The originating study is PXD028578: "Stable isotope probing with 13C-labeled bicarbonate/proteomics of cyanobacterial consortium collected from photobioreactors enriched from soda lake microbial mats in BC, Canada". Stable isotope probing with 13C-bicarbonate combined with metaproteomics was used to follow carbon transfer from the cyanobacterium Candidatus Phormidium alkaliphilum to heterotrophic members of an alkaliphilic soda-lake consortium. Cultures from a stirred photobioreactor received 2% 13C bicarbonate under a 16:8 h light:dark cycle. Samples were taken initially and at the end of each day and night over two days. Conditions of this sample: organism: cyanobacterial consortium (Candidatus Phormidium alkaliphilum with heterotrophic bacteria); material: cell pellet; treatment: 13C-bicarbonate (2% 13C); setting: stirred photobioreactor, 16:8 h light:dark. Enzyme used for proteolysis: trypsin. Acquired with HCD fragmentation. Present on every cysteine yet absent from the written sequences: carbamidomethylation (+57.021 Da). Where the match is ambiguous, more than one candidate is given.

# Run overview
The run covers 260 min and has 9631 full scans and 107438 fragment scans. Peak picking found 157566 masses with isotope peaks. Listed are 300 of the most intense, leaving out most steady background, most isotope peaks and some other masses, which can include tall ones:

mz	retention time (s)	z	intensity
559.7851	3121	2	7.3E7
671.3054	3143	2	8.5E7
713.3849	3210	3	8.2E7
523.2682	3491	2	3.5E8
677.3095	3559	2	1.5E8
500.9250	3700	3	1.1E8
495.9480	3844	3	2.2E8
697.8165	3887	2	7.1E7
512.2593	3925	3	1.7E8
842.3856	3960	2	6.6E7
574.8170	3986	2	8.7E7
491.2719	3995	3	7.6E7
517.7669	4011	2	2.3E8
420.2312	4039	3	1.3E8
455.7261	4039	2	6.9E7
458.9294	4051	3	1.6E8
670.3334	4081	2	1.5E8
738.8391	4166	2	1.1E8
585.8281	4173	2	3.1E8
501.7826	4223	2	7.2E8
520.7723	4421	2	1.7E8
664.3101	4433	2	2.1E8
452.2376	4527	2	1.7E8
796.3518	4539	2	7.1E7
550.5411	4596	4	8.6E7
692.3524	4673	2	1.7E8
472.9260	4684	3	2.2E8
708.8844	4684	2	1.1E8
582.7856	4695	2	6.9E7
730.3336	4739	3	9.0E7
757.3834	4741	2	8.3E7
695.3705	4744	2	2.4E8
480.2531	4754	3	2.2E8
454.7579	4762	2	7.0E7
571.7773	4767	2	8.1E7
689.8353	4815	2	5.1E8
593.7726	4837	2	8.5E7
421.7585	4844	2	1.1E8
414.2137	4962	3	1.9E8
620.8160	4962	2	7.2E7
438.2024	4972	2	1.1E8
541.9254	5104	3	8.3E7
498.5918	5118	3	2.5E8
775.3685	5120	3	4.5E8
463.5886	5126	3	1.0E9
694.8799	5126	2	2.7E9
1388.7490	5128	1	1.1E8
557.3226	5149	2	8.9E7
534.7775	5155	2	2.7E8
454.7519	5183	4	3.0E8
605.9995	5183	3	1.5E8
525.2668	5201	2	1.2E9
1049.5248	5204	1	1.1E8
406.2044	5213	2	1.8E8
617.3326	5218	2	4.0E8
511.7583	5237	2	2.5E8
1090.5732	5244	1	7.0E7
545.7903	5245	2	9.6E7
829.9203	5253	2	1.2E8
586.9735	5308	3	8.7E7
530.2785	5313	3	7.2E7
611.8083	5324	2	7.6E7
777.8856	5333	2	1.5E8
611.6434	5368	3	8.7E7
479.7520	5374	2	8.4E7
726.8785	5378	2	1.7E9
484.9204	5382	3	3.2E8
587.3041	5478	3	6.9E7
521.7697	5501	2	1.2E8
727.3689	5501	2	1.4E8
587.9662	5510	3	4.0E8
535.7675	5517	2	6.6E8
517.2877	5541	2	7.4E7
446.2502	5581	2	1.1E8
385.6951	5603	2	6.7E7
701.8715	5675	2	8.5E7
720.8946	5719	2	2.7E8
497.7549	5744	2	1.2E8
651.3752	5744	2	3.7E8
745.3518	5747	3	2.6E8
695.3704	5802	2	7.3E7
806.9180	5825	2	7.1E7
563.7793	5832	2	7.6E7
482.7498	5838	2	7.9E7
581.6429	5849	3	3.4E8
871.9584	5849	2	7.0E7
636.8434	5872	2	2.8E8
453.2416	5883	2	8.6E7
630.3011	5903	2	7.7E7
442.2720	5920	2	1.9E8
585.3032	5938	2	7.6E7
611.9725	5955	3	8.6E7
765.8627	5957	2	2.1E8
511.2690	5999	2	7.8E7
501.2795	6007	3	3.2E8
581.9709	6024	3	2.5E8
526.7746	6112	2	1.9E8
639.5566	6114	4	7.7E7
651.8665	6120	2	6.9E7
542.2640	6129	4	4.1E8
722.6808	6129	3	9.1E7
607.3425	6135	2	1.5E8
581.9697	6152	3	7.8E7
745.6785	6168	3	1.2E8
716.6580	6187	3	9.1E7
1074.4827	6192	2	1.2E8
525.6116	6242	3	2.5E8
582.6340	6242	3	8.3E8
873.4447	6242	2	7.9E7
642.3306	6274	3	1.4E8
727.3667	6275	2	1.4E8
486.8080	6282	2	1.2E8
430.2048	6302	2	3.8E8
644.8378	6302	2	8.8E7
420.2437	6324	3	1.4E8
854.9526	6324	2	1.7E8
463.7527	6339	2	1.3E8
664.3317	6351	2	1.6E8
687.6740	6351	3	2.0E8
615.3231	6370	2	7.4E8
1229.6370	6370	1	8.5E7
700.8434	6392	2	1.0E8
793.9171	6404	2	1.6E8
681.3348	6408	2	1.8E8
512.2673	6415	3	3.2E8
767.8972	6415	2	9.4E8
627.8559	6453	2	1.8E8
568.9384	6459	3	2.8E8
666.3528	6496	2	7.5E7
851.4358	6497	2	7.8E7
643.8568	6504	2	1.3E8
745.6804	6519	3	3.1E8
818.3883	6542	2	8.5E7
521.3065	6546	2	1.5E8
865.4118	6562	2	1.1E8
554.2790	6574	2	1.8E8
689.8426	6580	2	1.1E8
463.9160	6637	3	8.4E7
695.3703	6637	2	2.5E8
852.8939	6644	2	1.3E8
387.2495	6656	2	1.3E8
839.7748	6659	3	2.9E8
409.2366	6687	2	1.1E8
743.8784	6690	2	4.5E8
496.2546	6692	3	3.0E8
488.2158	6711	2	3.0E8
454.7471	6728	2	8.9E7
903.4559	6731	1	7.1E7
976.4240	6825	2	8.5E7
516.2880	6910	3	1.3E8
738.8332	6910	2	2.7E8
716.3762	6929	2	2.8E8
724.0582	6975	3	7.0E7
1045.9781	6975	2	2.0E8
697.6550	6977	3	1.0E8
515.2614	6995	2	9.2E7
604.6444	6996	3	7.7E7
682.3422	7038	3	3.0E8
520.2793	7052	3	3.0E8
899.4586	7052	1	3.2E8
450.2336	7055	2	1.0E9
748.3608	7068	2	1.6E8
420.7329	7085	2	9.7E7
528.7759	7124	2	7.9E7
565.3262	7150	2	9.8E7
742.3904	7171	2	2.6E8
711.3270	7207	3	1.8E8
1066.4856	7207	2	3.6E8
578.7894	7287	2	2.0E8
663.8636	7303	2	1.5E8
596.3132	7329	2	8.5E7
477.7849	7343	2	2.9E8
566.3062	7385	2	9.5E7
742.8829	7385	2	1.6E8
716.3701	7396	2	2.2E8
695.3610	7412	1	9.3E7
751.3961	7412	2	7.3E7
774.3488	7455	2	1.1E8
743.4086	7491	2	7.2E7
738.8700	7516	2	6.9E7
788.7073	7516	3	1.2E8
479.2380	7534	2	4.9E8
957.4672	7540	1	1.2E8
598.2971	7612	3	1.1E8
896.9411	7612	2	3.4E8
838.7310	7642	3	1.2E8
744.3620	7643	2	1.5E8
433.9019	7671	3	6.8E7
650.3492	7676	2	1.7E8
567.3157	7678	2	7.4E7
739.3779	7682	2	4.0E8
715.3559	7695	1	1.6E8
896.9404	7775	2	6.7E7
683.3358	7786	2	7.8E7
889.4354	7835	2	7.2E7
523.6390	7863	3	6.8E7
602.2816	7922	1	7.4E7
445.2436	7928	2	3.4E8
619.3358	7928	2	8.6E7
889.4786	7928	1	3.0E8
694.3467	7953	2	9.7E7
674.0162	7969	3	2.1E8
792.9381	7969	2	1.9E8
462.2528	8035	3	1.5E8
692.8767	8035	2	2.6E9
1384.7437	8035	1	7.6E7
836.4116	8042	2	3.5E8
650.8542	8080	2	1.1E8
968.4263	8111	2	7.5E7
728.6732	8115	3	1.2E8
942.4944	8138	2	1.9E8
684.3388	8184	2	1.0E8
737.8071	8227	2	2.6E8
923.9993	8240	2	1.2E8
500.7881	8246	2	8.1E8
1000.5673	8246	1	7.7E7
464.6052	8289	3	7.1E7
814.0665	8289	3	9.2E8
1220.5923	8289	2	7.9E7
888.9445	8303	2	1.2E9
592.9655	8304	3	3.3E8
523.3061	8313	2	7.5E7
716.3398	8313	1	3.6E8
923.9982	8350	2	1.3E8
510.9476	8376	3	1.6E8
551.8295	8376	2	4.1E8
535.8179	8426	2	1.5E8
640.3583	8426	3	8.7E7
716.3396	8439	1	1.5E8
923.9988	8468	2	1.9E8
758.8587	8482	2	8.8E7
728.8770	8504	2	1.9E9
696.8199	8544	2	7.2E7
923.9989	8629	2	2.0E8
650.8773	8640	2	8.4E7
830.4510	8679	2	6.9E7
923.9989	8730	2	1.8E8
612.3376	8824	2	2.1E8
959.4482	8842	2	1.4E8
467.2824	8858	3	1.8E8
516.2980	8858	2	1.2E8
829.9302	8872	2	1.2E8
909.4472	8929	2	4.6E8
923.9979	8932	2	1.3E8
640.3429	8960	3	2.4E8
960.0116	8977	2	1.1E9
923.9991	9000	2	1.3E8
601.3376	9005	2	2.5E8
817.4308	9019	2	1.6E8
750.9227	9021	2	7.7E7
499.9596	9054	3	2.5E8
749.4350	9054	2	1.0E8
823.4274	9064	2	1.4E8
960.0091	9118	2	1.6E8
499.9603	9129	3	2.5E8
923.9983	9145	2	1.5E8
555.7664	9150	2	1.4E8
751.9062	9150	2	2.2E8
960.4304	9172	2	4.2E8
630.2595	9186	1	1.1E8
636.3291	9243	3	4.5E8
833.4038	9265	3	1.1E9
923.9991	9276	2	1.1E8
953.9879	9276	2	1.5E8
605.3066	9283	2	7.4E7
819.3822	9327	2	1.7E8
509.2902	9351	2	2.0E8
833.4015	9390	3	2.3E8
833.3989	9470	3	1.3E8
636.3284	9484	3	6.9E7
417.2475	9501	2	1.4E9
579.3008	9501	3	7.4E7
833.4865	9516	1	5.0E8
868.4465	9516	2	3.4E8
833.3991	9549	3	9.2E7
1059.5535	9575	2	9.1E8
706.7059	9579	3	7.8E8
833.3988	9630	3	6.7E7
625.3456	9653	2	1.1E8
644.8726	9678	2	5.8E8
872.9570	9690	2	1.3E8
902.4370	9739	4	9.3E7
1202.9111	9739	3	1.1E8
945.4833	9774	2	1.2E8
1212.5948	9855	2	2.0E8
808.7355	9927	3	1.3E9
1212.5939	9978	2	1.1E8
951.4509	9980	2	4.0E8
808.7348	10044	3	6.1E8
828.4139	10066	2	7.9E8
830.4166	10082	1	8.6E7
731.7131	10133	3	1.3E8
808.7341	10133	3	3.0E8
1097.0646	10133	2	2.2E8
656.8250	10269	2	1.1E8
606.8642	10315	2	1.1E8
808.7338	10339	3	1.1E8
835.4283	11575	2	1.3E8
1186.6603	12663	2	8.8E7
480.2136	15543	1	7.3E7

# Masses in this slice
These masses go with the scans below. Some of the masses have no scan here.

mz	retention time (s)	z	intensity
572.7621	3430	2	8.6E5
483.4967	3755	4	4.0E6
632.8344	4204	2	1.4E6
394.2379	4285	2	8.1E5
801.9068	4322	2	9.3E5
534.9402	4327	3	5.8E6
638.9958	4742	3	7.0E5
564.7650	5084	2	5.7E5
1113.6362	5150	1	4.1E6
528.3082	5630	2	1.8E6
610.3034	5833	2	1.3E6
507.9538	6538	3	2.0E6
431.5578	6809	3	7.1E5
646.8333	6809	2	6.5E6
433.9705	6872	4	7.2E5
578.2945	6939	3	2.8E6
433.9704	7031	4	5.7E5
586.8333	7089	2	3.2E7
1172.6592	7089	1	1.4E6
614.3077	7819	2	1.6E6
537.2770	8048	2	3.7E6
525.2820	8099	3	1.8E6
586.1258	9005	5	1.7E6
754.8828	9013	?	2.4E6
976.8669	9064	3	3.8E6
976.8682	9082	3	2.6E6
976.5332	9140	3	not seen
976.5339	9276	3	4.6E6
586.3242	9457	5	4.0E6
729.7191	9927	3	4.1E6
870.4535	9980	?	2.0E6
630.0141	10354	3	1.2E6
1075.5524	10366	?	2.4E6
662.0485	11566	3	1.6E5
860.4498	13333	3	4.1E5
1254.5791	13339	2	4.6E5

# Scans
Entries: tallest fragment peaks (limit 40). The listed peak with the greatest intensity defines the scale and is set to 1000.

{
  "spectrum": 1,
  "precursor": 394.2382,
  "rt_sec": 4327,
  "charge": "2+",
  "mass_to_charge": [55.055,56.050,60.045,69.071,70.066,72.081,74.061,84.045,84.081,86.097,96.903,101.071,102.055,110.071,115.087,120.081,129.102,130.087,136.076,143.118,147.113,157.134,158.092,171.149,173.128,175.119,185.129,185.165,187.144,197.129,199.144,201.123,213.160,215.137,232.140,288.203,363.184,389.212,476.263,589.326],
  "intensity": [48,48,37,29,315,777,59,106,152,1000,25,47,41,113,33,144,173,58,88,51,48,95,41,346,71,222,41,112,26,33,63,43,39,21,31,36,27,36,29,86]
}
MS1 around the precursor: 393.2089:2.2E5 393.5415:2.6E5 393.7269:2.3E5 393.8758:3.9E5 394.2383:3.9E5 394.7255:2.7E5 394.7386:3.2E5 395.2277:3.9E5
Peptide: no confident match

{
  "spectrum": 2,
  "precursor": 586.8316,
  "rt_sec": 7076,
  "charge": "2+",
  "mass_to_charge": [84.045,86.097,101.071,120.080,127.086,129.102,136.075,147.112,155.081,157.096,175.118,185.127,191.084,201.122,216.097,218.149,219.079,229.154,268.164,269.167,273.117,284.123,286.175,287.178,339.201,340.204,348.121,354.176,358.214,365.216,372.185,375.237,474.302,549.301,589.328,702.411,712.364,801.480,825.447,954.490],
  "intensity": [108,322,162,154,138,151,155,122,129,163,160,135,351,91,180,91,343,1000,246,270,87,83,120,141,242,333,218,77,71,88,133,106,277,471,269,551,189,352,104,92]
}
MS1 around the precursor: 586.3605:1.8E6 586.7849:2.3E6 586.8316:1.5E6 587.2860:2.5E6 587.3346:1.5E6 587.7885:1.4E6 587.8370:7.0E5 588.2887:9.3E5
Peptide: VGSQVLDVSLR
Confidence: 90%
Annotation: 84.05 [Imm-Q-NH3] | 86.10 [Imm-L/I] | 101.07 [Imm-Q] | 129.10 [a2] | 157.10 [b2] | 175.12 [y1] | 273.12 [int GSQ] | 354.18 [b4-H2O] | 372.19 [b4] | 375.24 [y3] | 474.30 [y4] | 589.33 [y5] | 702.41 [y6] | 801.48 [y7]
Probable co-eluting peptide: M[Oxidation]AELYPSFAK (2+, m/z 586.78): 147.11 [y1] | 218.15 [y2] | 219.08 [b2] | 348.12 [b3] | 365.22 [y3] | 549.30 [y5] | 712.36 [y6] | 825.45 [y7] | 954.49 [y8]

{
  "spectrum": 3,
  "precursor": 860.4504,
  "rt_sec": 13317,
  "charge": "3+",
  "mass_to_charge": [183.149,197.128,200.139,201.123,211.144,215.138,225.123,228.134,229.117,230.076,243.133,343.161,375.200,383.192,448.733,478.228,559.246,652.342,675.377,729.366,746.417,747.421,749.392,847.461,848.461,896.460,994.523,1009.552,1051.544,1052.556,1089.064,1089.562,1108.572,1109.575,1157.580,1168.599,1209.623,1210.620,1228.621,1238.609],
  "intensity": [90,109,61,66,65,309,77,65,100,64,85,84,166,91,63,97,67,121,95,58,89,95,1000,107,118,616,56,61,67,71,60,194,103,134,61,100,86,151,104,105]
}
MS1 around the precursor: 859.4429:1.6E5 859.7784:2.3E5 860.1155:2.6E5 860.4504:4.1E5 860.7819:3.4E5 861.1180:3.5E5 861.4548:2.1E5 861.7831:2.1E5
Peptide: IDSGWIEKVEAIDNIFPSINYR
Confidence: 90%
Annotation: 200.14 [int NI-CO] | 201.12 [a2] | 215.14 [int IE-CO] | 225.12 [int IE-H2O] | 228.13 [int NI] | 229.12 [b2] | 230.08 [int DN] | 243.13 [int IE] | 343.16 [int IDN] | 375.20 [y6++] | 448.73 [y7++] | 478.23 [int SINY] | 559.25 [b5] | 652.34 [y5] | 749.39 [y6] | 896.46 [y7] | 1009.55 [y8] | 1157.58 [b10] | 1210.62 [b11-H2O] | 1228.62 [b11] | 1238.61 [y10]

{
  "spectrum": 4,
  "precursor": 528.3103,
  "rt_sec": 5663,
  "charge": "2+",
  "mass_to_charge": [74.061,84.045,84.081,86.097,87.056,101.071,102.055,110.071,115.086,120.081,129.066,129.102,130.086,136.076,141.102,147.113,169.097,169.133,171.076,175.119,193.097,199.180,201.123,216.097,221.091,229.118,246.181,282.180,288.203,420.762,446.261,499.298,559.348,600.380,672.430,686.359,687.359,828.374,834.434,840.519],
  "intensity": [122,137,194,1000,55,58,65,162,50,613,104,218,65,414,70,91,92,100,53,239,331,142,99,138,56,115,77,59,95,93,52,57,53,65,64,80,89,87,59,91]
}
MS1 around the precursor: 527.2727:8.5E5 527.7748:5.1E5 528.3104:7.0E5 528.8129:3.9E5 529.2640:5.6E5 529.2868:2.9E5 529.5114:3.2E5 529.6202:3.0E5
Peptide: TNPALIAEVK
Confidence: 99%
Annotation: 74.06 [a1] | 84.05 [Imm-E-H2O] | 84.08 [Imm-K-NH3] | 86.10 [Imm-L/I] | 87.06 [Imm-N] | 102.06 [Imm-E] | 129.10 [y1-H2O] | 130.09 [y1-NH3] | 147.11 [y1] | 216.10 [b2] | 246.18 [y2] | 282.18 [int PAL] | 420.76 [y8++] | 446.26 [y4] | 559.35 [y5] | 672.43 [y6] | 840.52 [y8]

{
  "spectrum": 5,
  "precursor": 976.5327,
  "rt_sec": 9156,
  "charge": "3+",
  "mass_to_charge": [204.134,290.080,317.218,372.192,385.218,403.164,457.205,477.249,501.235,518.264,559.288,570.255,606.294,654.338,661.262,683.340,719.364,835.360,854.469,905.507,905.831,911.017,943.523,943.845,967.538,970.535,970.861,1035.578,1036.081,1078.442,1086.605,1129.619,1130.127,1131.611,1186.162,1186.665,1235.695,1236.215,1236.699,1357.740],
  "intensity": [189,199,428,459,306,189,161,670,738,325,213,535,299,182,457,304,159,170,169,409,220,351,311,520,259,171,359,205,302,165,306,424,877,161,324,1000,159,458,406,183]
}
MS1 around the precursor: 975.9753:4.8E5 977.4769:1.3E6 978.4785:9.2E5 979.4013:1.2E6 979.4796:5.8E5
Peptide: VNGGEVLSTHIIARPHEN[Deamidated]LEYVLPIR
Confidence: 35%
Annotation: 457.21 [b5] | 854.47 [y14++] | 911.02 [y15++] | 967.54 [y16++] | 970.54 [prec-H2O+++] | 970.86 [prec-NH3+++] | 1036.08 [y17++] | 1086.61 [y18++] | 1130.13 [y19++] | 1186.67 [y20++] | 1236.22 [y21++] | 1357.74 [y24++]

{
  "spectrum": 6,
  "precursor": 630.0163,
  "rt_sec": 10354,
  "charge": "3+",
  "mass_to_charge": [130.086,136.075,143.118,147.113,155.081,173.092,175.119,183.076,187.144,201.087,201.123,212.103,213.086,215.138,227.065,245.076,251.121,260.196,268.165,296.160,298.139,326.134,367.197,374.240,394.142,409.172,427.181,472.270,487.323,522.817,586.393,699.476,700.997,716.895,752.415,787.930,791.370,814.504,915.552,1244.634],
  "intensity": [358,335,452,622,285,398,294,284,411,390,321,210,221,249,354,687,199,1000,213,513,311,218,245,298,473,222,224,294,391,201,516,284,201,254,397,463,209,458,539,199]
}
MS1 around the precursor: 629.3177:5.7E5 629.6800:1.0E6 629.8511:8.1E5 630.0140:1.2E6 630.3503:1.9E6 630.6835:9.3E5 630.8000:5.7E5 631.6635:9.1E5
Peptide: EALAATAILREEFPDLK at M+1
Confidence: 90%
Annotation: 130.09 [y1-NH3] | 147.11 [y1] | 173.09 [a2] | 183.08 [b2-H2O] | 201.09 [b2] | 260.20 [y2] | 296.16 [b3-H2O] | 367.20 [b4-H2O] | 472.27 [y4]

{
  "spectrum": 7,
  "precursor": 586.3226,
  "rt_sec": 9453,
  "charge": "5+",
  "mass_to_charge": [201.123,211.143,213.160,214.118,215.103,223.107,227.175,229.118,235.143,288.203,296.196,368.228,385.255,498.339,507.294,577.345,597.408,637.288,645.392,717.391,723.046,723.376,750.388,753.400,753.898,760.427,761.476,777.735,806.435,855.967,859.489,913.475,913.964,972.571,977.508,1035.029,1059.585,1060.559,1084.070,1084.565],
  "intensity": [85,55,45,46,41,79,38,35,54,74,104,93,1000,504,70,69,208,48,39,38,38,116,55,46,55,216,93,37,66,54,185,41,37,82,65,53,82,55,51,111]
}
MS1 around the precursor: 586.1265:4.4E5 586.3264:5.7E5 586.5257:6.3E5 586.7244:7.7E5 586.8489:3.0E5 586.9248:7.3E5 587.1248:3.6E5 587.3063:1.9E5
Peptide: VN[Deamidated]GGEVLSTHIIARPHENLEYVLPIR
Confidence: 25%
Competing matches: VNGGEVLSTHIIARPHENLEYVLPIR at M+1 (10%)
Annotation (best match): 201.12 [int LS] | 211.14 [int LP] | 213.16 [int VL] | 215.10 [b2] | 227.18 [int II] | 229.12 [int EV] | 288.20 [y2] | 368.23 [y3-NH3] | 385.26 [y3] | 498.34 [y4] | 597.41 [y5] | 723.38 [b20+++] | 777.74 [b21+++] | 1084.57 [b20++]

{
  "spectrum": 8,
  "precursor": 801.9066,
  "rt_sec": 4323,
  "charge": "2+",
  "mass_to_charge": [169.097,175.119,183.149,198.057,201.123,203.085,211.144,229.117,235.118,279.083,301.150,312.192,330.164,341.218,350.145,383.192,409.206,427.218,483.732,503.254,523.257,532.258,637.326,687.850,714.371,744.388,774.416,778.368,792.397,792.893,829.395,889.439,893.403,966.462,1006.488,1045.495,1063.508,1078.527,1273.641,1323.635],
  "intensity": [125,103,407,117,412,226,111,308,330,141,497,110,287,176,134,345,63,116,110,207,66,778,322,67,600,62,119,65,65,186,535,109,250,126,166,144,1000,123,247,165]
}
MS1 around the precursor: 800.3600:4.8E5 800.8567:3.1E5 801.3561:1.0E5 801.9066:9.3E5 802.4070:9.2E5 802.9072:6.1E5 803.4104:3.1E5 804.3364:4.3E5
Peptide: DITPIPHN[Deamidated]GCRPPK
Confidence: 99%
Annotation: 183.15 [int PI-CO] | 201.12 [a2] | 211.14 [int PI] | 229.12 [b2] | 235.12 [int PH] | 312.19 [int ITP] | 330.16 [b3] | 341.22 [y3] | 350.15 [int PHN[Deamidated]] | 409.21 [b4-H2O] | 427.22 [b4] | 483.73 [y8++] | 532.26 [y9++] | 637.33 [y11++] | 687.85 [y12++] | 714.37 [y6] | 744.39 [y13++] | 774.42 [b7] | 792.89 [prec-H2O++] | 829.40 [y7] | 889.44 [b8] | 966.46 [y8] | 1063.51 [y9] | 1273.64 [y11]

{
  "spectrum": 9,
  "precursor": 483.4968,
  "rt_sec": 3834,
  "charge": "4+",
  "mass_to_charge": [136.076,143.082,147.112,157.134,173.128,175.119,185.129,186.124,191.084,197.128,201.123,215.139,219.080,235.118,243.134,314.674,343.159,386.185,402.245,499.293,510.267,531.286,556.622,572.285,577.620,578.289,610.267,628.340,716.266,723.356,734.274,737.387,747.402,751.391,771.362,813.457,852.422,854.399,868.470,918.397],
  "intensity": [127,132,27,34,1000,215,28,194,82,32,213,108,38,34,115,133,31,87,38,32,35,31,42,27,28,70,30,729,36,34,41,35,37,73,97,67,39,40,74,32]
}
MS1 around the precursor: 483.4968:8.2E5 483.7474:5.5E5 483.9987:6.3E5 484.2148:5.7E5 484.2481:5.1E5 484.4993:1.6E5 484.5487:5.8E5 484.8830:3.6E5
Peptide: SIEM[Oxidation]GRD[Methyl]DLAGKPENIR
Confidence: 15%
Competing matches: SIEM[Oxidation]GRDD[Methyl]LAGKPENIR (15%); SIEM[Oxidation]GR[Methyl]DDLAGKPENIR (5%); SIE[Methyl]M[Oxidation]GRDDLAGKPENIR (5%)
Annotation (best match): 157.13 [int LA-CO] | 173.13 [a2] | 175.12 [y1] | 185.13 [int LA] | 186.12 [int GK] | 201.12 [b2] | 215.14 [int IE-CO] | 243.13 [int IE] | 314.67 [y5++] | 402.25 [y3] | 499.29 [y9++] | 531.29 [y4] | 577.62 [y15+++] | 628.34 [y5] | 813.46 [y7]

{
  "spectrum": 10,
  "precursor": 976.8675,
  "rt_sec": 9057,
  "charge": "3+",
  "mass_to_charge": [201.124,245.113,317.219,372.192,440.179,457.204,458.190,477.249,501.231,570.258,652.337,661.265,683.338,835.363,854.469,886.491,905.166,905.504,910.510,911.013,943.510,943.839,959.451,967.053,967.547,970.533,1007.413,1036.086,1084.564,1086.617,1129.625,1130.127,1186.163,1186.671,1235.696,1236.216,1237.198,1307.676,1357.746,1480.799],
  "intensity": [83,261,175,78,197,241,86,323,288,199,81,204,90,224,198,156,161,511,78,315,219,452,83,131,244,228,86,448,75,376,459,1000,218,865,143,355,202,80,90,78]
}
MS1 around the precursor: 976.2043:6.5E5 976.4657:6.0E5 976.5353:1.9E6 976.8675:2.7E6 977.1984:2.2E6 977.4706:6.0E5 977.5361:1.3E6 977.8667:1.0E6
Peptide: VN[Deamidated]GGEVLSTHIIARPHENLEYVLPIR at M+1
Confidence: 45%
Competing matches: VNGGEVLSTHIIARPHENLEYVLPIR at M+2 (10%)
Annotation (best match): 440.18 [b5-H2O] | 458.19 [b5] | 905.17 [y24+++] | 905.50 [y24+++ isotope] | 910.51 [y15++] | 911.01 [y15++ isotope] | 943.51 [y25+++] | 943.84 [y25+++ isotope] | 967.05 [y16++] | 967.55 [y16++ isotope] | 970.53 [prec-H2O+++] | 1084.56 [b20++] | 1129.63 [y19++] | 1130.13 [y19++ isotope] | 1186.16 [y20++] | 1186.67 [y20++ isotope] | 1235.70 [y21++]

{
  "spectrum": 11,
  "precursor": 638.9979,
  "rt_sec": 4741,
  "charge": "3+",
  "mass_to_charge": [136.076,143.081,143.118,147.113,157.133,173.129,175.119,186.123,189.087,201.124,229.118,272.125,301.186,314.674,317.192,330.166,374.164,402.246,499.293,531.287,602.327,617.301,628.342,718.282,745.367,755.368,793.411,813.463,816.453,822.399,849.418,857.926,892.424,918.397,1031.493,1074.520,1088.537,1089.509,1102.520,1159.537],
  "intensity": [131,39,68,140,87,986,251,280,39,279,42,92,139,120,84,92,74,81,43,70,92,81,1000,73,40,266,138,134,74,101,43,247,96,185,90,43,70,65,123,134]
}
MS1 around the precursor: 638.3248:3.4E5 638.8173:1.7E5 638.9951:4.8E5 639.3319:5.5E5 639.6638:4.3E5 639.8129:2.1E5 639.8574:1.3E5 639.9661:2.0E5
Peptide: SIEMGRD[Methyl]DLAGKPENIR
Confidence: 35%
Competing matches: SIEMGRDD[Methyl]LAGKPENIR (35%); SIEMGR[Methyl]DDLAGKPENIR (15%)
Annotation (best match): 173.13 [a2] | 175.12 [y1] | 186.12 [int GK] | 201.12 [b2] | 229.12 [int DL] | 314.67 [y5++] | 330.17 [b3] | 402.25 [y3] | 499.29 [y9++] | 531.29 [y4] | 628.34 [y5] | 793.41 [y14++] | 813.46 [y7] | 849.42 [y15-NH3++] | 857.93 [y15++] | 918.40 [b8] | 1031.49 [b9] | 1074.52 [a10] | 1102.52 [b10] | 1159.54 [b11]

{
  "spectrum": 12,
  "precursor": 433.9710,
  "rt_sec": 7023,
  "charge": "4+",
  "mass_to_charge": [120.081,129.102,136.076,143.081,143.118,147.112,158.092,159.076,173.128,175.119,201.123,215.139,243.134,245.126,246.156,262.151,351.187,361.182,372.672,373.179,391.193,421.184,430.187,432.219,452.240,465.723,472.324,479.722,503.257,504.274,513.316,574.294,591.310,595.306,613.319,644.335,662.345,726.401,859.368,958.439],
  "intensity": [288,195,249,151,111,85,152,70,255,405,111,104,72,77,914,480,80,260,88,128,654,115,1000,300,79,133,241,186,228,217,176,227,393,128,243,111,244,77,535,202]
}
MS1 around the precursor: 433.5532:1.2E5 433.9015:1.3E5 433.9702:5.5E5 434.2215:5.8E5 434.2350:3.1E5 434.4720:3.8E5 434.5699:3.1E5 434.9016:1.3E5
Peptide: RGHTYEDVLASIESR
Confidence: 99%
Annotation: 136.08 [Imm-Y] | 158.09 [y1-NH3] | 159.08 [int AS] | 173.13 [int SI-CO] | 175.12 [y1] | 201.12 [int SI] | 215.14 [int IE-CO] | 243.13 [int IE] | 245.13 [y2-NH3] | 262.15 [y2] | 351.19 [b3] | 372.67 [b6++] | 373.18 [y3-H2O] | 391.19 [y3] | 421.18 [b7-H2O++] | 430.19 [b7++] | 452.24 [b4] | 479.72 [b8++] | 504.27 [y4] | 591.31 [y5] | 644.34 [y6-H2O] | 662.35 [y6] | 859.37 [b7] | 958.44 [b8]

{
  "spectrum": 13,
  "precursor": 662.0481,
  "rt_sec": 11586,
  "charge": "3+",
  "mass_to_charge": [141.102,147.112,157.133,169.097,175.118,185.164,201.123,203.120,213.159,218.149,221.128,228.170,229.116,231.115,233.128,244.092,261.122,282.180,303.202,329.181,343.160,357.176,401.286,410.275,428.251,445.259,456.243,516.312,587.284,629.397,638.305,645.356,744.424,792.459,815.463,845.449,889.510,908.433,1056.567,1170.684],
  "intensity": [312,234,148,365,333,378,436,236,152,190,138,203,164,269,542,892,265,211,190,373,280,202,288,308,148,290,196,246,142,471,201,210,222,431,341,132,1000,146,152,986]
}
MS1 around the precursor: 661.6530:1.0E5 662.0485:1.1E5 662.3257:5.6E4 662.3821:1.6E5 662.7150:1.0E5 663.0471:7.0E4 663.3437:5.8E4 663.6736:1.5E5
Peptide: GADIVMVKPALPYLDIIR
Confidence: 99%
Annotation: 141.10 [int PA-CO] | 169.10 [int PA] | 175.12 [y1] | 185.16 [int IV-CO] | 201.12 [int DI-CO] | 203.12 [int VM-CO] | 213.16 [int IV] | 228.17 [int VK] | 229.12 [int DI] | 231.12 [int VM] | 233.13 [int PY-CO] | 244.09 [b3] | 261.12 [int PY] | 282.18 [int PAL] | 329.18 [a4] | 357.18 [b4] | 401.29 [y3] | 410.28 [int KPAL] | 428.25 [a5] | 445.26 [y7++] | 456.24 [b5] | 516.31 [y4] | 587.28 [b6] | 629.40 [y5] | 792.46 [y6] | 889.51 [y7] | 1170.68 [y10]

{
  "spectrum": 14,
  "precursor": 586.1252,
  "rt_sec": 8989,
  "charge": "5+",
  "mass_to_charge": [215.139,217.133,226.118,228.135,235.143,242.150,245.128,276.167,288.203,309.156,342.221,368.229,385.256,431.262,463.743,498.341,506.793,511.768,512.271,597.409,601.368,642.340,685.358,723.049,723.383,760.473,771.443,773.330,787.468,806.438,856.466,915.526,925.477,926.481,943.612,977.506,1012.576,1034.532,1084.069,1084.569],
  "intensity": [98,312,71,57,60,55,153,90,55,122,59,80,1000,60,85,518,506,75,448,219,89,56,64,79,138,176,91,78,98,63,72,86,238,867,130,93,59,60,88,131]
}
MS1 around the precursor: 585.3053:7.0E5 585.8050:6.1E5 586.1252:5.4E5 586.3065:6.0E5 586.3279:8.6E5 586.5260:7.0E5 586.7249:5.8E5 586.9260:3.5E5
Peptide: VNGGEVLSTHIIARPHENLEYVLPIR
Confidence: 60%
Annotation: 288.20 [y2] | 368.23 [y3-NH3] | 385.26 [y3] | 498.34 [y4] | 597.41 [y5] | 642.34 [b18+++] | 723.05 [b20+++] | 723.38 [b20+++ isotope] | 760.47 [y6] | 1084.07 [b20++] | 1084.57 [b20++ isotope]

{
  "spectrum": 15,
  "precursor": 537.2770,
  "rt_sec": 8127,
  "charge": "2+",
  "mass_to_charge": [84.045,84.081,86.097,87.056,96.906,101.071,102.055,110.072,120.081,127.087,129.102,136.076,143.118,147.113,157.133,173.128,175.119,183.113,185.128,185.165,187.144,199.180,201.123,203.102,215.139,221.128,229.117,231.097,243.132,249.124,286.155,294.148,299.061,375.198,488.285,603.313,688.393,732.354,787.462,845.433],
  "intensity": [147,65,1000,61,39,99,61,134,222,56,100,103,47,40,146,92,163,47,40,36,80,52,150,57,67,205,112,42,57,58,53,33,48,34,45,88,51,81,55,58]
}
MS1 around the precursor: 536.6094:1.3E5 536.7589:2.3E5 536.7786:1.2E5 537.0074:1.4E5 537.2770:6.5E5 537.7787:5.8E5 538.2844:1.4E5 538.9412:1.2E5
Peptide: LDLEDLAER
Confidence: 99%
Annotation: 84.05 [Imm-E-H2O] | 86.10 [Imm-L/I] | 102.06 [Imm-E] | 157.13 [int LA-CO] | 175.12 [y1] | 185.13 [int LA] | 201.12 [a2] | 215.14 [int LE-CO] | 229.12 [b2] | 243.13 [int LE] | 286.16 [y2-H2O] | 375.20 [y3] | 488.29 [y4] | 603.31 [y5] | 732.35 [y6] | 845.43 [y7]

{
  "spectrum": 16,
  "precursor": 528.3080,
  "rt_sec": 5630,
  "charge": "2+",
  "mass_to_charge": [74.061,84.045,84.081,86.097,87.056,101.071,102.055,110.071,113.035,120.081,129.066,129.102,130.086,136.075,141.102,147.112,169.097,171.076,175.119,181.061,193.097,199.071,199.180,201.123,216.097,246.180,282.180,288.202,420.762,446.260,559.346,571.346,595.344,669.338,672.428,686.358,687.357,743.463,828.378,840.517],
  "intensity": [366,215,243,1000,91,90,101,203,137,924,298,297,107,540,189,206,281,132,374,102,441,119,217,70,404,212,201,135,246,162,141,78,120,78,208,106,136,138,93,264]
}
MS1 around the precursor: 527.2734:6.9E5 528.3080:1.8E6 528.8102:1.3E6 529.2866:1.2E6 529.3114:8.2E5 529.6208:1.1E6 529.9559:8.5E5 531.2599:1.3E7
The same precursor as scan 4. Shared peaks include that scan's b2, y1, y2, y4, y5, y6, y8 and y8++.
Peptide: TNPALIAEVK
Confidence: 99%
Annotation: 74.06 [a1] | 84.05 [Imm-E-H2O] | 84.08 [Imm-K-NH3] | 86.10 [Imm-L/I] | 87.06 [Imm-N] | 102.06 [Imm-E] | 129.10 [y1-H2O] | 130.09 [y1-NH3] | 147.11 [y1] | 199.07 [b2-NH3] | 216.10 [b2] | 246.18 [y2] | 282.18 [int PAL] | 420.76 [y8++] | 446.26 [y4] | 559.35 [y5] | 595.34 [int PALIAE] | 672.43 [y6] | 743.46 [y7] | 840.52 [y8]

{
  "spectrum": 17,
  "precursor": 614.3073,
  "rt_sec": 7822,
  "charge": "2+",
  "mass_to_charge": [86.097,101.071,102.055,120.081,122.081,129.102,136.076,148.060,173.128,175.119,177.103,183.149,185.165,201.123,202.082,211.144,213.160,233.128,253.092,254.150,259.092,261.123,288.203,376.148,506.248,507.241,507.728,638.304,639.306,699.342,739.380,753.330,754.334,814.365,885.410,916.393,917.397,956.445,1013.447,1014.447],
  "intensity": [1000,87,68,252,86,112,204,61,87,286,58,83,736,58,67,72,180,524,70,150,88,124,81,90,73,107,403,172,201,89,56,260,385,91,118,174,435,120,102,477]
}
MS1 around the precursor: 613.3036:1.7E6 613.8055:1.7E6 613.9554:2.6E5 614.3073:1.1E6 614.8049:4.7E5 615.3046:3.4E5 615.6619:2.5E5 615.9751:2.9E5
Peptide: GTIAADFTFER
Confidence: 90%
Annotation: 86.10 [Imm-L/I] | 102.06 [Imm-E] | 120.08 [Imm-F] | 175.12 [y1] | 254.15 [b3-H2O] | 699.34 [y5] | 814.37 [y6] | 885.41 [y7] | 956.45 [y8]

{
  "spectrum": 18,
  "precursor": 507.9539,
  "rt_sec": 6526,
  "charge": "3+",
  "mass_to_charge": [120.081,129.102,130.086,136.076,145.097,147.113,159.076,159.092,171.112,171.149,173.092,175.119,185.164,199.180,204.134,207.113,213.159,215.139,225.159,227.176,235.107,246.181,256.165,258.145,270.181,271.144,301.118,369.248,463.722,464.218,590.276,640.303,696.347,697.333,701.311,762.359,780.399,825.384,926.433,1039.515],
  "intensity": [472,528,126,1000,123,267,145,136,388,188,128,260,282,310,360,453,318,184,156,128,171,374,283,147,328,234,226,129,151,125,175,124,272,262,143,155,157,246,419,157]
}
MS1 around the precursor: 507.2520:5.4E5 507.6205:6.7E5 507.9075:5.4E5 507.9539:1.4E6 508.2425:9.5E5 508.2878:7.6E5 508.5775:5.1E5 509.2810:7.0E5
Peptide: IGVVLLTGAGPHSDGK at M+1
Confidence: 99%
Annotation: 129.10 [y1-H2O] | 130.09 [y1-NH3] | 147.11 [y1] | 171.11 [b2] | 204.13 [y2] | 256.17 [int GVV] | 270.18 [b3] | 369.25 [b4] | 463.72 [y10++] | 640.30 [y6] | 825.38 [y9] | 926.43 [y10] | 1039.52 [y11]

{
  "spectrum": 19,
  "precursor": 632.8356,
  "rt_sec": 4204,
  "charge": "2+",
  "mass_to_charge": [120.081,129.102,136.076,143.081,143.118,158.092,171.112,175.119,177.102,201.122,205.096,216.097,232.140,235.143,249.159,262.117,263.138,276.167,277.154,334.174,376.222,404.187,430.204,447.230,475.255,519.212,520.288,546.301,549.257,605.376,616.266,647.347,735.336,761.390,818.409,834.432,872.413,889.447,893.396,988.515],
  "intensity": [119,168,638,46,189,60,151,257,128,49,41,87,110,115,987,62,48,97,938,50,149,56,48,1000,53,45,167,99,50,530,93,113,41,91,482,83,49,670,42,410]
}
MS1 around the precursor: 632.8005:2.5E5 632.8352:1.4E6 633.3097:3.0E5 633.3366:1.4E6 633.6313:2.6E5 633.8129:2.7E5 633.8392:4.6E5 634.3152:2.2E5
Peptide: LYVAGNTANSVR
Confidence: 99%
Annotation: 136.08 [Imm-Y] | 143.12 [int VA-CO] | 158.09 [y1-NH3] | 171.11 [int VA] | 175.12 [y1] | 216.10 [int NT] | 235.14 [int YV-CO] | 249.16 [a2] | 263.14 [int YV] | 277.15 [b2] | 334.17 [int YVA] | 376.22 [b3] | 546.30 [y5] | 647.35 [y6] | 761.39 [y7] | 818.41 [y8] | 872.41 [y9-NH3] | 889.45 [y9] | 988.52 [y10]

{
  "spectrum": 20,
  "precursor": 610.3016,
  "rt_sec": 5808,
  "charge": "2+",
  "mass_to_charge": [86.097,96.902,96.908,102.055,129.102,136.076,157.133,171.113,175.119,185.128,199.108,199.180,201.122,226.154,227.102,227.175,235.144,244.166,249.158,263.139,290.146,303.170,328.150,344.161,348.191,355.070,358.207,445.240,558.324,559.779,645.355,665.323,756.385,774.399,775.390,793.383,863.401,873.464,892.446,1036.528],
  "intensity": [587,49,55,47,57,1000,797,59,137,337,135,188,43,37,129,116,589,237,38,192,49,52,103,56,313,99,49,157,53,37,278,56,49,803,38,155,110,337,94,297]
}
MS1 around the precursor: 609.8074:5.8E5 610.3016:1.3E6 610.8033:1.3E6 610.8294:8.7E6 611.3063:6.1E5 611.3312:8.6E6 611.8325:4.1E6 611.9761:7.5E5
Peptide: TPEVQFVEDR
Confidence: 90%
Annotation: 102.06 [Imm-E] | 171.11 [a2] | 175.12 [y1] | 199.11 [b2] | 290.15 [y2] | 328.15 [b3] | 559.78 [y9++] | 665.32 [y5] | 793.38 [y6] | 892.45 [y7]
Probable co-eluting peptide: AIYVESLSNPK (2+, m/z 610.83): 185.13 [b2] | 244.17 [y2] | 348.19 [b3] | 358.21 [y3] | 445.24 [y4] | 558.32 [y5] | 645.36 [y6] | 774.40 [y7] | 873.46 [y8] | 1036.53 [y9]

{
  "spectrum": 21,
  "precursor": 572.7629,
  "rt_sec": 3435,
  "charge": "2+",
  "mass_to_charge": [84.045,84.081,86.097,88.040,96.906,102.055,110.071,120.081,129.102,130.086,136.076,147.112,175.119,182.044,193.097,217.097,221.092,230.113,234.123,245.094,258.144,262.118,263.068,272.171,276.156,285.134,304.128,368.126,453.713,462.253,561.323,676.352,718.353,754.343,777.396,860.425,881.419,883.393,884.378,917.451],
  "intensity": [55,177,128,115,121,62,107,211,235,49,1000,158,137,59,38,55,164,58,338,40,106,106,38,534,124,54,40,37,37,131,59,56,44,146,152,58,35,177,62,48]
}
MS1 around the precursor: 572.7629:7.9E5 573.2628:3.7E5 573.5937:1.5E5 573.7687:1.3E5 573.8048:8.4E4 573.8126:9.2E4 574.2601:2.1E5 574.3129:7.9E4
Peptide: YGM[Oxidation]TDVSVEK
Confidence: 99%
Annotation: 84.05 [Imm-E-H2O] | 84.08 [Imm-K-NH3] | 88.04 [Imm-D] | 102.06 [Imm-E] | 129.10 [y1-H2O] | 130.09 [y1-NH3] | 136.08 [Imm-Y] | 147.11 [y1] | 193.10 [a2] | 221.09 [b2] | 258.14 [y2-H2O] | 276.16 [y2] | 304.13 [b3-CH4SO] | 368.13 [b3] | 453.71 [y8-H2O++] | 462.25 [y4] | 561.32 [y5] | 676.35 [y6] | 777.40 [y7] | 917.45 [y9-CH4SO]

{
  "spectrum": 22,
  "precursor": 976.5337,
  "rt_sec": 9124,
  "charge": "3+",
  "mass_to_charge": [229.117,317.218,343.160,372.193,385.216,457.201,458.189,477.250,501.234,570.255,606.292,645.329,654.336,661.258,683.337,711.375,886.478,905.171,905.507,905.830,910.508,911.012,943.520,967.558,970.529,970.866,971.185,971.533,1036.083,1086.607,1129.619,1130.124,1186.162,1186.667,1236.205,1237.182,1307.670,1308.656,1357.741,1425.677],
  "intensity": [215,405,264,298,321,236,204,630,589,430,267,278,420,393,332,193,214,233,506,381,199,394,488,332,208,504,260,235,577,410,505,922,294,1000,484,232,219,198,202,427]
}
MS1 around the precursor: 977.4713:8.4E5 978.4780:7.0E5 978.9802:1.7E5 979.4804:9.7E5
Peptide: VNGGEVLSTHIIARPHEN[Deamidated]LEYVLPIR
Confidence: 40%
Annotation: 911.01 [y15++] | 943.52 [y25+++] | 967.56 [y16++] | 970.53 [prec-H2O+++] | 970.87 [prec-NH3+++] | 1036.08 [y17++] | 1086.61 [y18++] | 1130.12 [y19++] | 1186.67 [y20++] | 1236.21 [y21++] | 1357.74 [y24++]

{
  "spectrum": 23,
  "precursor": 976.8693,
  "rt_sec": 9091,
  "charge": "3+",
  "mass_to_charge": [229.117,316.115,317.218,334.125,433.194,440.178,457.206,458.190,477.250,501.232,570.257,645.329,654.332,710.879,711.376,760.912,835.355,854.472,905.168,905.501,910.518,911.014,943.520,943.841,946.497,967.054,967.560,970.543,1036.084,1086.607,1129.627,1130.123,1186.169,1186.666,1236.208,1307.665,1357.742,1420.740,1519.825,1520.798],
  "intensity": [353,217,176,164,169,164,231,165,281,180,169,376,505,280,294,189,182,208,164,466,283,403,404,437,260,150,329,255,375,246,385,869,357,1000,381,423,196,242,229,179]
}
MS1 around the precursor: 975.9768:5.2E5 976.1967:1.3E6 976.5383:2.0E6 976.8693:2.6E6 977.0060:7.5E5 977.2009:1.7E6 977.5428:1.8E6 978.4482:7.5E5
Peptide: VNGGEVLSTHIIARPHEN[Deamidated]LEYVLPIR at M+1
Confidence: 90%
Annotation: 440.18 [b5-NH3] | 457.21 [b5] | 854.47 [y14++] | 905.50 [y24+++] | 911.01 [y15++] | 943.52 [y25+++] | 967.56 [y16++] | 970.54 [prec-H2O+++] | 1036.08 [y17++] | 1086.61 [y18++] | 1130.12 [y19++] | 1186.67 [y20++] | 1236.21 [y21++] | 1357.74 [y24++]

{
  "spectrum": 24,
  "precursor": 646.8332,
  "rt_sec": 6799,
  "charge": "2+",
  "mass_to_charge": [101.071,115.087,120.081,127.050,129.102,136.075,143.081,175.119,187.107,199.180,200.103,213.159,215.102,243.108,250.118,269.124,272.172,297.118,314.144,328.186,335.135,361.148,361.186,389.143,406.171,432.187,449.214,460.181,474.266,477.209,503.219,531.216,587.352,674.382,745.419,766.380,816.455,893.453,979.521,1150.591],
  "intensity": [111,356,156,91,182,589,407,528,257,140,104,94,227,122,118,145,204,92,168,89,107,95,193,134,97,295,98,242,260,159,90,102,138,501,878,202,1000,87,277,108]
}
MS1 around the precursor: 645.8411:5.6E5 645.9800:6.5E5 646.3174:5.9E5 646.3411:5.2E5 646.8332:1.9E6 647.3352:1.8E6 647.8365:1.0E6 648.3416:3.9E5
Peptide: AAGNYAASLLADR
Confidence: 99%
Annotation: 115.09 [a2] | 136.08 [Imm-Y] | 143.08 [b2] | 175.12 [y1] | 200.10 [b3] | 243.11 [int AGN] | 297.12 [b4-NH3] | 314.14 [b4] | 335.14 [int GNY] | 361.19 [y3] | 406.17 [int AGNY] | 449.21 [a5] | 460.18 [b5-NH3] | 474.27 [y4] | 477.21 [b5] | 531.22 [b6-NH3] | 587.35 [y5] | 674.38 [y6] | 745.42 [y7] | 816.46 [y8] | 979.52 [y9] | 1150.59 [y11]

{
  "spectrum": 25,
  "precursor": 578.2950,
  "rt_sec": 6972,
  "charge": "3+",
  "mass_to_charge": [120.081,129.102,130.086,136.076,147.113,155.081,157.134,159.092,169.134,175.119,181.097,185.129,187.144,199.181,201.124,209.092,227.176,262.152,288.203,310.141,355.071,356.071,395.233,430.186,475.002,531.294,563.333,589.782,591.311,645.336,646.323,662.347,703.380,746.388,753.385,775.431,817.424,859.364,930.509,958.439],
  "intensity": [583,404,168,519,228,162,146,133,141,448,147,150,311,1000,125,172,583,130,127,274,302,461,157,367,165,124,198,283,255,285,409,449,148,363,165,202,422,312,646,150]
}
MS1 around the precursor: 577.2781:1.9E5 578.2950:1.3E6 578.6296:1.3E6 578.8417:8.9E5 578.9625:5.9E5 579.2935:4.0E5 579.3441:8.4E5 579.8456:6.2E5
Same neutral mass as scan 12, in a different charge state. Shared peaks include scan 12's b7, b7++, b8, y1, y2, y5 and y6.
Peptide: RGHTYEDVLASIESR
Confidence: 90%
Annotation: 136.08 [Imm-Y] | 175.12 [y1] | 262.15 [y2] | 430.19 [b7++] | 591.31 [y5] | 662.35 [y6] | 775.43 [y7] | 859.36 [b7] | 958.44 [b8]

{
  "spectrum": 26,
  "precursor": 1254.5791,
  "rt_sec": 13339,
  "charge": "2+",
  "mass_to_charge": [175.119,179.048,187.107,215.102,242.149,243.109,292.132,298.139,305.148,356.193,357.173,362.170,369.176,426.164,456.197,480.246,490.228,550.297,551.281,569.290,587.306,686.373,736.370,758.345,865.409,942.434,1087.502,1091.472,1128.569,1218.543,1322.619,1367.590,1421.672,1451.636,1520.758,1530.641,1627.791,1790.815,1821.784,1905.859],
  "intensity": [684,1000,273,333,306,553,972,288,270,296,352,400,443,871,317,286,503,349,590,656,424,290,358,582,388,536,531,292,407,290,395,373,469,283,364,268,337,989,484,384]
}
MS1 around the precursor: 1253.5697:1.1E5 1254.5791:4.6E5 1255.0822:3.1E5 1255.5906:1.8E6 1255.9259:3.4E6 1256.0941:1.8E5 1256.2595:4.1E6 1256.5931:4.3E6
Peptide: DVFAGIDPELDEDQVEWGAFQK
Confidence: 90%
Annotation: 187.11 [a2] | 215.10 [b2] | 242.15 [int AGI] | 357.17 [int QVE] | 362.17 [b3] | 490.23 [b5] | 550.30 [y5] | 736.37 [y6] | 865.41 [y7] | 1451.64 [y12] | 1790.82 [y15] | 1905.86 [y16]

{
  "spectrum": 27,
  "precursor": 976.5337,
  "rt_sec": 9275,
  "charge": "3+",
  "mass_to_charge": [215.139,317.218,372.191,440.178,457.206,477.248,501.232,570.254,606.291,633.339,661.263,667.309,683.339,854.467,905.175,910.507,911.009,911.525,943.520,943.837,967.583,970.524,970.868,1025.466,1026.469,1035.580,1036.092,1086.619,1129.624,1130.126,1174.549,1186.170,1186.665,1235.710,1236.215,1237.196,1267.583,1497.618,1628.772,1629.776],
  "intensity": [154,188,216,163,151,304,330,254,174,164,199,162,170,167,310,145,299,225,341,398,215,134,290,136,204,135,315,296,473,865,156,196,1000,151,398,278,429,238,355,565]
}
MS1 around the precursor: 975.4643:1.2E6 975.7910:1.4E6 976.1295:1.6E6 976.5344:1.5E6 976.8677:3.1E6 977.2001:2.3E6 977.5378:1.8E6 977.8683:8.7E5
Peptide: VNGGEVLSTHIIARPHEN[Deamidated]LEYVLPIR
Confidence: 35%
Annotation: 440.18 [b5-NH3] | 457.21 [b5] | 854.47 [y14++] | 911.01 [y15++] | 943.52 [y25+++] | 970.52 [prec-H2O+++] | 970.87 [prec-NH3+++] | 1036.09 [y17++] | 1086.62 [y18++] | 1130.13 [y19++] | 1186.67 [y20++] | 1236.22 [y21++]

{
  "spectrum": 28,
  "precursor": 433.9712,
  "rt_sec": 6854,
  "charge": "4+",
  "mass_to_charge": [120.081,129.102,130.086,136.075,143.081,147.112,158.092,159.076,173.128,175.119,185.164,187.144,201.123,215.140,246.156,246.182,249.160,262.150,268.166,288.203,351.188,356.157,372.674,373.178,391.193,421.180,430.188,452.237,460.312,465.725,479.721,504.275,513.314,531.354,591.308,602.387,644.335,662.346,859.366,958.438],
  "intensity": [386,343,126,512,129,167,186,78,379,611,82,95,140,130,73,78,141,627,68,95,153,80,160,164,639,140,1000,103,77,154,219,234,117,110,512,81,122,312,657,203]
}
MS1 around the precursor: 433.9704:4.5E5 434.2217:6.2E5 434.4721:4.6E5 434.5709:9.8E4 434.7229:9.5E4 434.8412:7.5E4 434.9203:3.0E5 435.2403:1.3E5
The same precursor as scan 12, but 3 min earlier. The peaks in common include that scan's b8, b8++, y1, y2, y3, y4, y5 and y6.
Peptide: RGHTYEDVLASIESR
Confidence: 99%
Annotation: 136.08 [Imm-Y] | 158.09 [y1-NH3] | 159.08 [int AS] | 173.13 [int SI-CO] | 175.12 [y1] | 201.12 [int SI] | 262.15 [y2] | 351.19 [b3] | 372.67 [b6++] | 373.18 [y3-H2O] | 391.19 [y3] | 421.18 [b7-H2O++] | 430.19 [b7++] | 452.24 [b4] | 479.72 [b8++] | 504.28 [y4] | 591.31 [y5] | 644.34 [y6-H2O] | 662.35 [y6] | 859.37 [b7] | 958.44 [b8]

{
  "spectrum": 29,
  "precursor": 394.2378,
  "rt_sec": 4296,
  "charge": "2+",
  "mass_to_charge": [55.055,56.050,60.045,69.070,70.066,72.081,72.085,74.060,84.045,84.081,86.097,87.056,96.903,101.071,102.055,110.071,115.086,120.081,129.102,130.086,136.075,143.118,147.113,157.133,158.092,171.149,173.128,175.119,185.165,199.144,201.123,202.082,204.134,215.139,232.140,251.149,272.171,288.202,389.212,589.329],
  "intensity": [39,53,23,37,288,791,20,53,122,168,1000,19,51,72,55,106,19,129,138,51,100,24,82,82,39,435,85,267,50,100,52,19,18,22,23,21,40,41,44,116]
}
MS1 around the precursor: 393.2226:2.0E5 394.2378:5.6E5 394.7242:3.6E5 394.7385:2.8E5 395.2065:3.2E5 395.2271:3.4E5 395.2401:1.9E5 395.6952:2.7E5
Peptide: no reliable match

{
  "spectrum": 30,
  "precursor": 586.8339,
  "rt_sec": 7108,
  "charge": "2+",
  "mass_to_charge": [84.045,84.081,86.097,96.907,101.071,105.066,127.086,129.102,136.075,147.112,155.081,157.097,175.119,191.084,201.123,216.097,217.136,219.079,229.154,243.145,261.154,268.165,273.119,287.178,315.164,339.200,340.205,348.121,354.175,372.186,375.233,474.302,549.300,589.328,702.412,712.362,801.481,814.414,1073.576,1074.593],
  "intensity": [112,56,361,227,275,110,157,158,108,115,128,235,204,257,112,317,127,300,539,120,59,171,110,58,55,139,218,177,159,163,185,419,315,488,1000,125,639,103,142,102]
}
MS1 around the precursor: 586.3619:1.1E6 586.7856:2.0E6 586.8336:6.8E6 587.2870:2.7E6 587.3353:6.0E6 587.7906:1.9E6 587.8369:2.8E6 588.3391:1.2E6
Same precursor as scan 2. The peaks in common include scan 2's b2, b4, y1, y3, y4, y5, y6 and y7.
Peptide: VGSQVLDVSLR
Confidence: 99%
Annotation: 84.05 [Imm-Q-NH3] | 86.10 [Imm-L/I] | 101.07 [Imm-Q] | 129.10 [a2] | 157.10 [b2] | 175.12 [y1] | 201.12 [int SL] | 216.10 [int SQ] | 273.12 [int GSQ] | 315.16 [int SQV] | 354.18 [b4-H2O] | 372.19 [b4] | 375.23 [y3] | 474.30 [y4] | 589.33 [y5] | 702.41 [y6] | 801.48 [y7]

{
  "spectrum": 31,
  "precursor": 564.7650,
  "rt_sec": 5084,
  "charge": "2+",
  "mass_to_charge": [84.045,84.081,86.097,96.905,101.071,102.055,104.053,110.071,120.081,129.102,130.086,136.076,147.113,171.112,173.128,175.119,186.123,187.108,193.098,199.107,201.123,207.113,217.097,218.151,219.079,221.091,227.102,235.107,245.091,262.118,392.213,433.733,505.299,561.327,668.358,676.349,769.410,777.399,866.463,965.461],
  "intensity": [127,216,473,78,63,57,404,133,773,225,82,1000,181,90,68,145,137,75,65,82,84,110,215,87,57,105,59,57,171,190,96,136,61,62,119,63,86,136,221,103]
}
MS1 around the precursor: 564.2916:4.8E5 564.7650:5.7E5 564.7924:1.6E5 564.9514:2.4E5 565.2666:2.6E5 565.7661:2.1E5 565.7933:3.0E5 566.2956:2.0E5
Relative to scan 21, this peptide measures about 16.00 Da lighter. Recurring here: that scan's b2, y1, y5, y6 and y7.
Peptide: YGMTDVSVEK
Confidence: 99%
Annotation: 84.05 [Imm-E-H2O] | 84.08 [Imm-K-NH3] | 102.06 [Imm-E] | 104.05 [Imm-M] | 129.10 [y1-H2O] | 130.09 [y1-NH3] | 136.08 [Imm-Y] | 147.11 [y1] | 193.10 [a2] | 221.09 [b2] | 561.33 [y5] | 676.35 [y6] | 777.40 [y7] | 965.46 [y9]

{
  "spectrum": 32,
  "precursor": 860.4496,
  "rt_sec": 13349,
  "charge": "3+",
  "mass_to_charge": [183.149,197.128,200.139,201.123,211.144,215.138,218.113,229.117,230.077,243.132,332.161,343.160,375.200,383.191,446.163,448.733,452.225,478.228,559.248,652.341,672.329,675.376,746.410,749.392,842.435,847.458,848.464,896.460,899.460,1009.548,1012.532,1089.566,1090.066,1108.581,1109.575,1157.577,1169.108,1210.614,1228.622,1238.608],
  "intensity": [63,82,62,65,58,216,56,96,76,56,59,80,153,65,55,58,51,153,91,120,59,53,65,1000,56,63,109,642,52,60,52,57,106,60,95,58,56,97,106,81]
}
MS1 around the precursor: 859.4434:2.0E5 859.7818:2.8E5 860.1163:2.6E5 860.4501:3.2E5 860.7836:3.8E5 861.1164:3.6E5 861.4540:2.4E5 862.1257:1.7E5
Same precursor as scan 3. Recurring here: scan 3's b11, y5, y6, y6++, y7, y7++, y8 and y10.
Peptide: IDSGWIEKVEAIDNIFPSINYR
Confidence: 90%
Annotation: 201.12 [a2] | 215.14 [int IE-CO] | 229.12 [b2] | 230.08 [int DN] | 243.13 [int IE] | 332.16 [int FPS] | 343.16 [int IDN] | 375.20 [y6++] | 446.16 [int DSGW] | 448.73 [y7++] | 452.23 [y3] | 478.23 [int SINY] | 559.25 [b5] | 652.34 [y5] | 672.33 [b6] | 749.39 [y6] | 842.44 [b15++] | 896.46 [y7] | 1009.55 [y8] | 1157.58 [b10] | 1210.61 [b11-H2O] | 1228.62 [b11] | 1238.61 [y10]

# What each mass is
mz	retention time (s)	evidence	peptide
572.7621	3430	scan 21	YGM[Oxidation]TDVSVEK
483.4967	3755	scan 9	SIEM[Oxidation]GRD[Methyl]DLAGKPENIR (only a guess)
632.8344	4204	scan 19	LYVAGNTANSVR
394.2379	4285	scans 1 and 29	unlabelled
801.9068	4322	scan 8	DITPIPHN[Deamidated]GCRPPK
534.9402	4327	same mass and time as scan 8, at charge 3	DITPIPHN[Deamidated]GCRPPK
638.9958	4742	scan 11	SIEMGRD[Methyl]DLAGKPENIR (site uncertain)
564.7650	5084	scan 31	YGMTDVSVEK
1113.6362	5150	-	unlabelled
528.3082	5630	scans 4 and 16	TNPALIAEVK
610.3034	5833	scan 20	TPEVQFVEDR
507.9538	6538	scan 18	IGVVLLTGAGPHSDGK at M+1
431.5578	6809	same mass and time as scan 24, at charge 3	AAGNYAASLLADR
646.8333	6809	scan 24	AAGNYAASLLADR
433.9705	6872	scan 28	RGHTYEDVLASIESR
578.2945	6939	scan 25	RGHTYEDVLASIESR
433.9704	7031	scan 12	RGHTYEDVLASIESR
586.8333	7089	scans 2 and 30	VGSQVLDVSLR
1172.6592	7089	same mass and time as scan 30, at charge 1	VGSQVLDVSLR
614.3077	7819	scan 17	GTIAADFTFER
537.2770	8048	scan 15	LDLEDLAER
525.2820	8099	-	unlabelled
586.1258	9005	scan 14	VNGGEVLSTHIIARPHENLEYVLPIR (uncertain)
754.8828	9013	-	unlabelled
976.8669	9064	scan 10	VN[Deamidated]GGEVLSTHIIARPHENLEYVLPIR at M+1 (only a guess)
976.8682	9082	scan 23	VNGGEVLSTHIIARPHEN[Deamidated]LEYVLPIR at M+1
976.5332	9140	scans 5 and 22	VNGGEVLSTHIIARPHEN[Deamidated]LEYVLPIR (only a guess)
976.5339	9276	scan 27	VNGGEVLSTHIIARPHEN[Deamidated]LEYVLPIR (only a guess)
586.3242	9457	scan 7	VN[Deamidated]GGEVLSTHIIARPHENLEYVLPIR (only a guess)
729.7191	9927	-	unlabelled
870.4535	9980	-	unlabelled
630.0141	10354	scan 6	EALAATAILREEFPDLK at M+1
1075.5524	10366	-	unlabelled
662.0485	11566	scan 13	GADIVMVKPALPYLDIIR
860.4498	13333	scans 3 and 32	IDSGWIEKVEAIDNIFPSINYR
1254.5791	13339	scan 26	DVFAGIDPELDEDQVEWGAFQK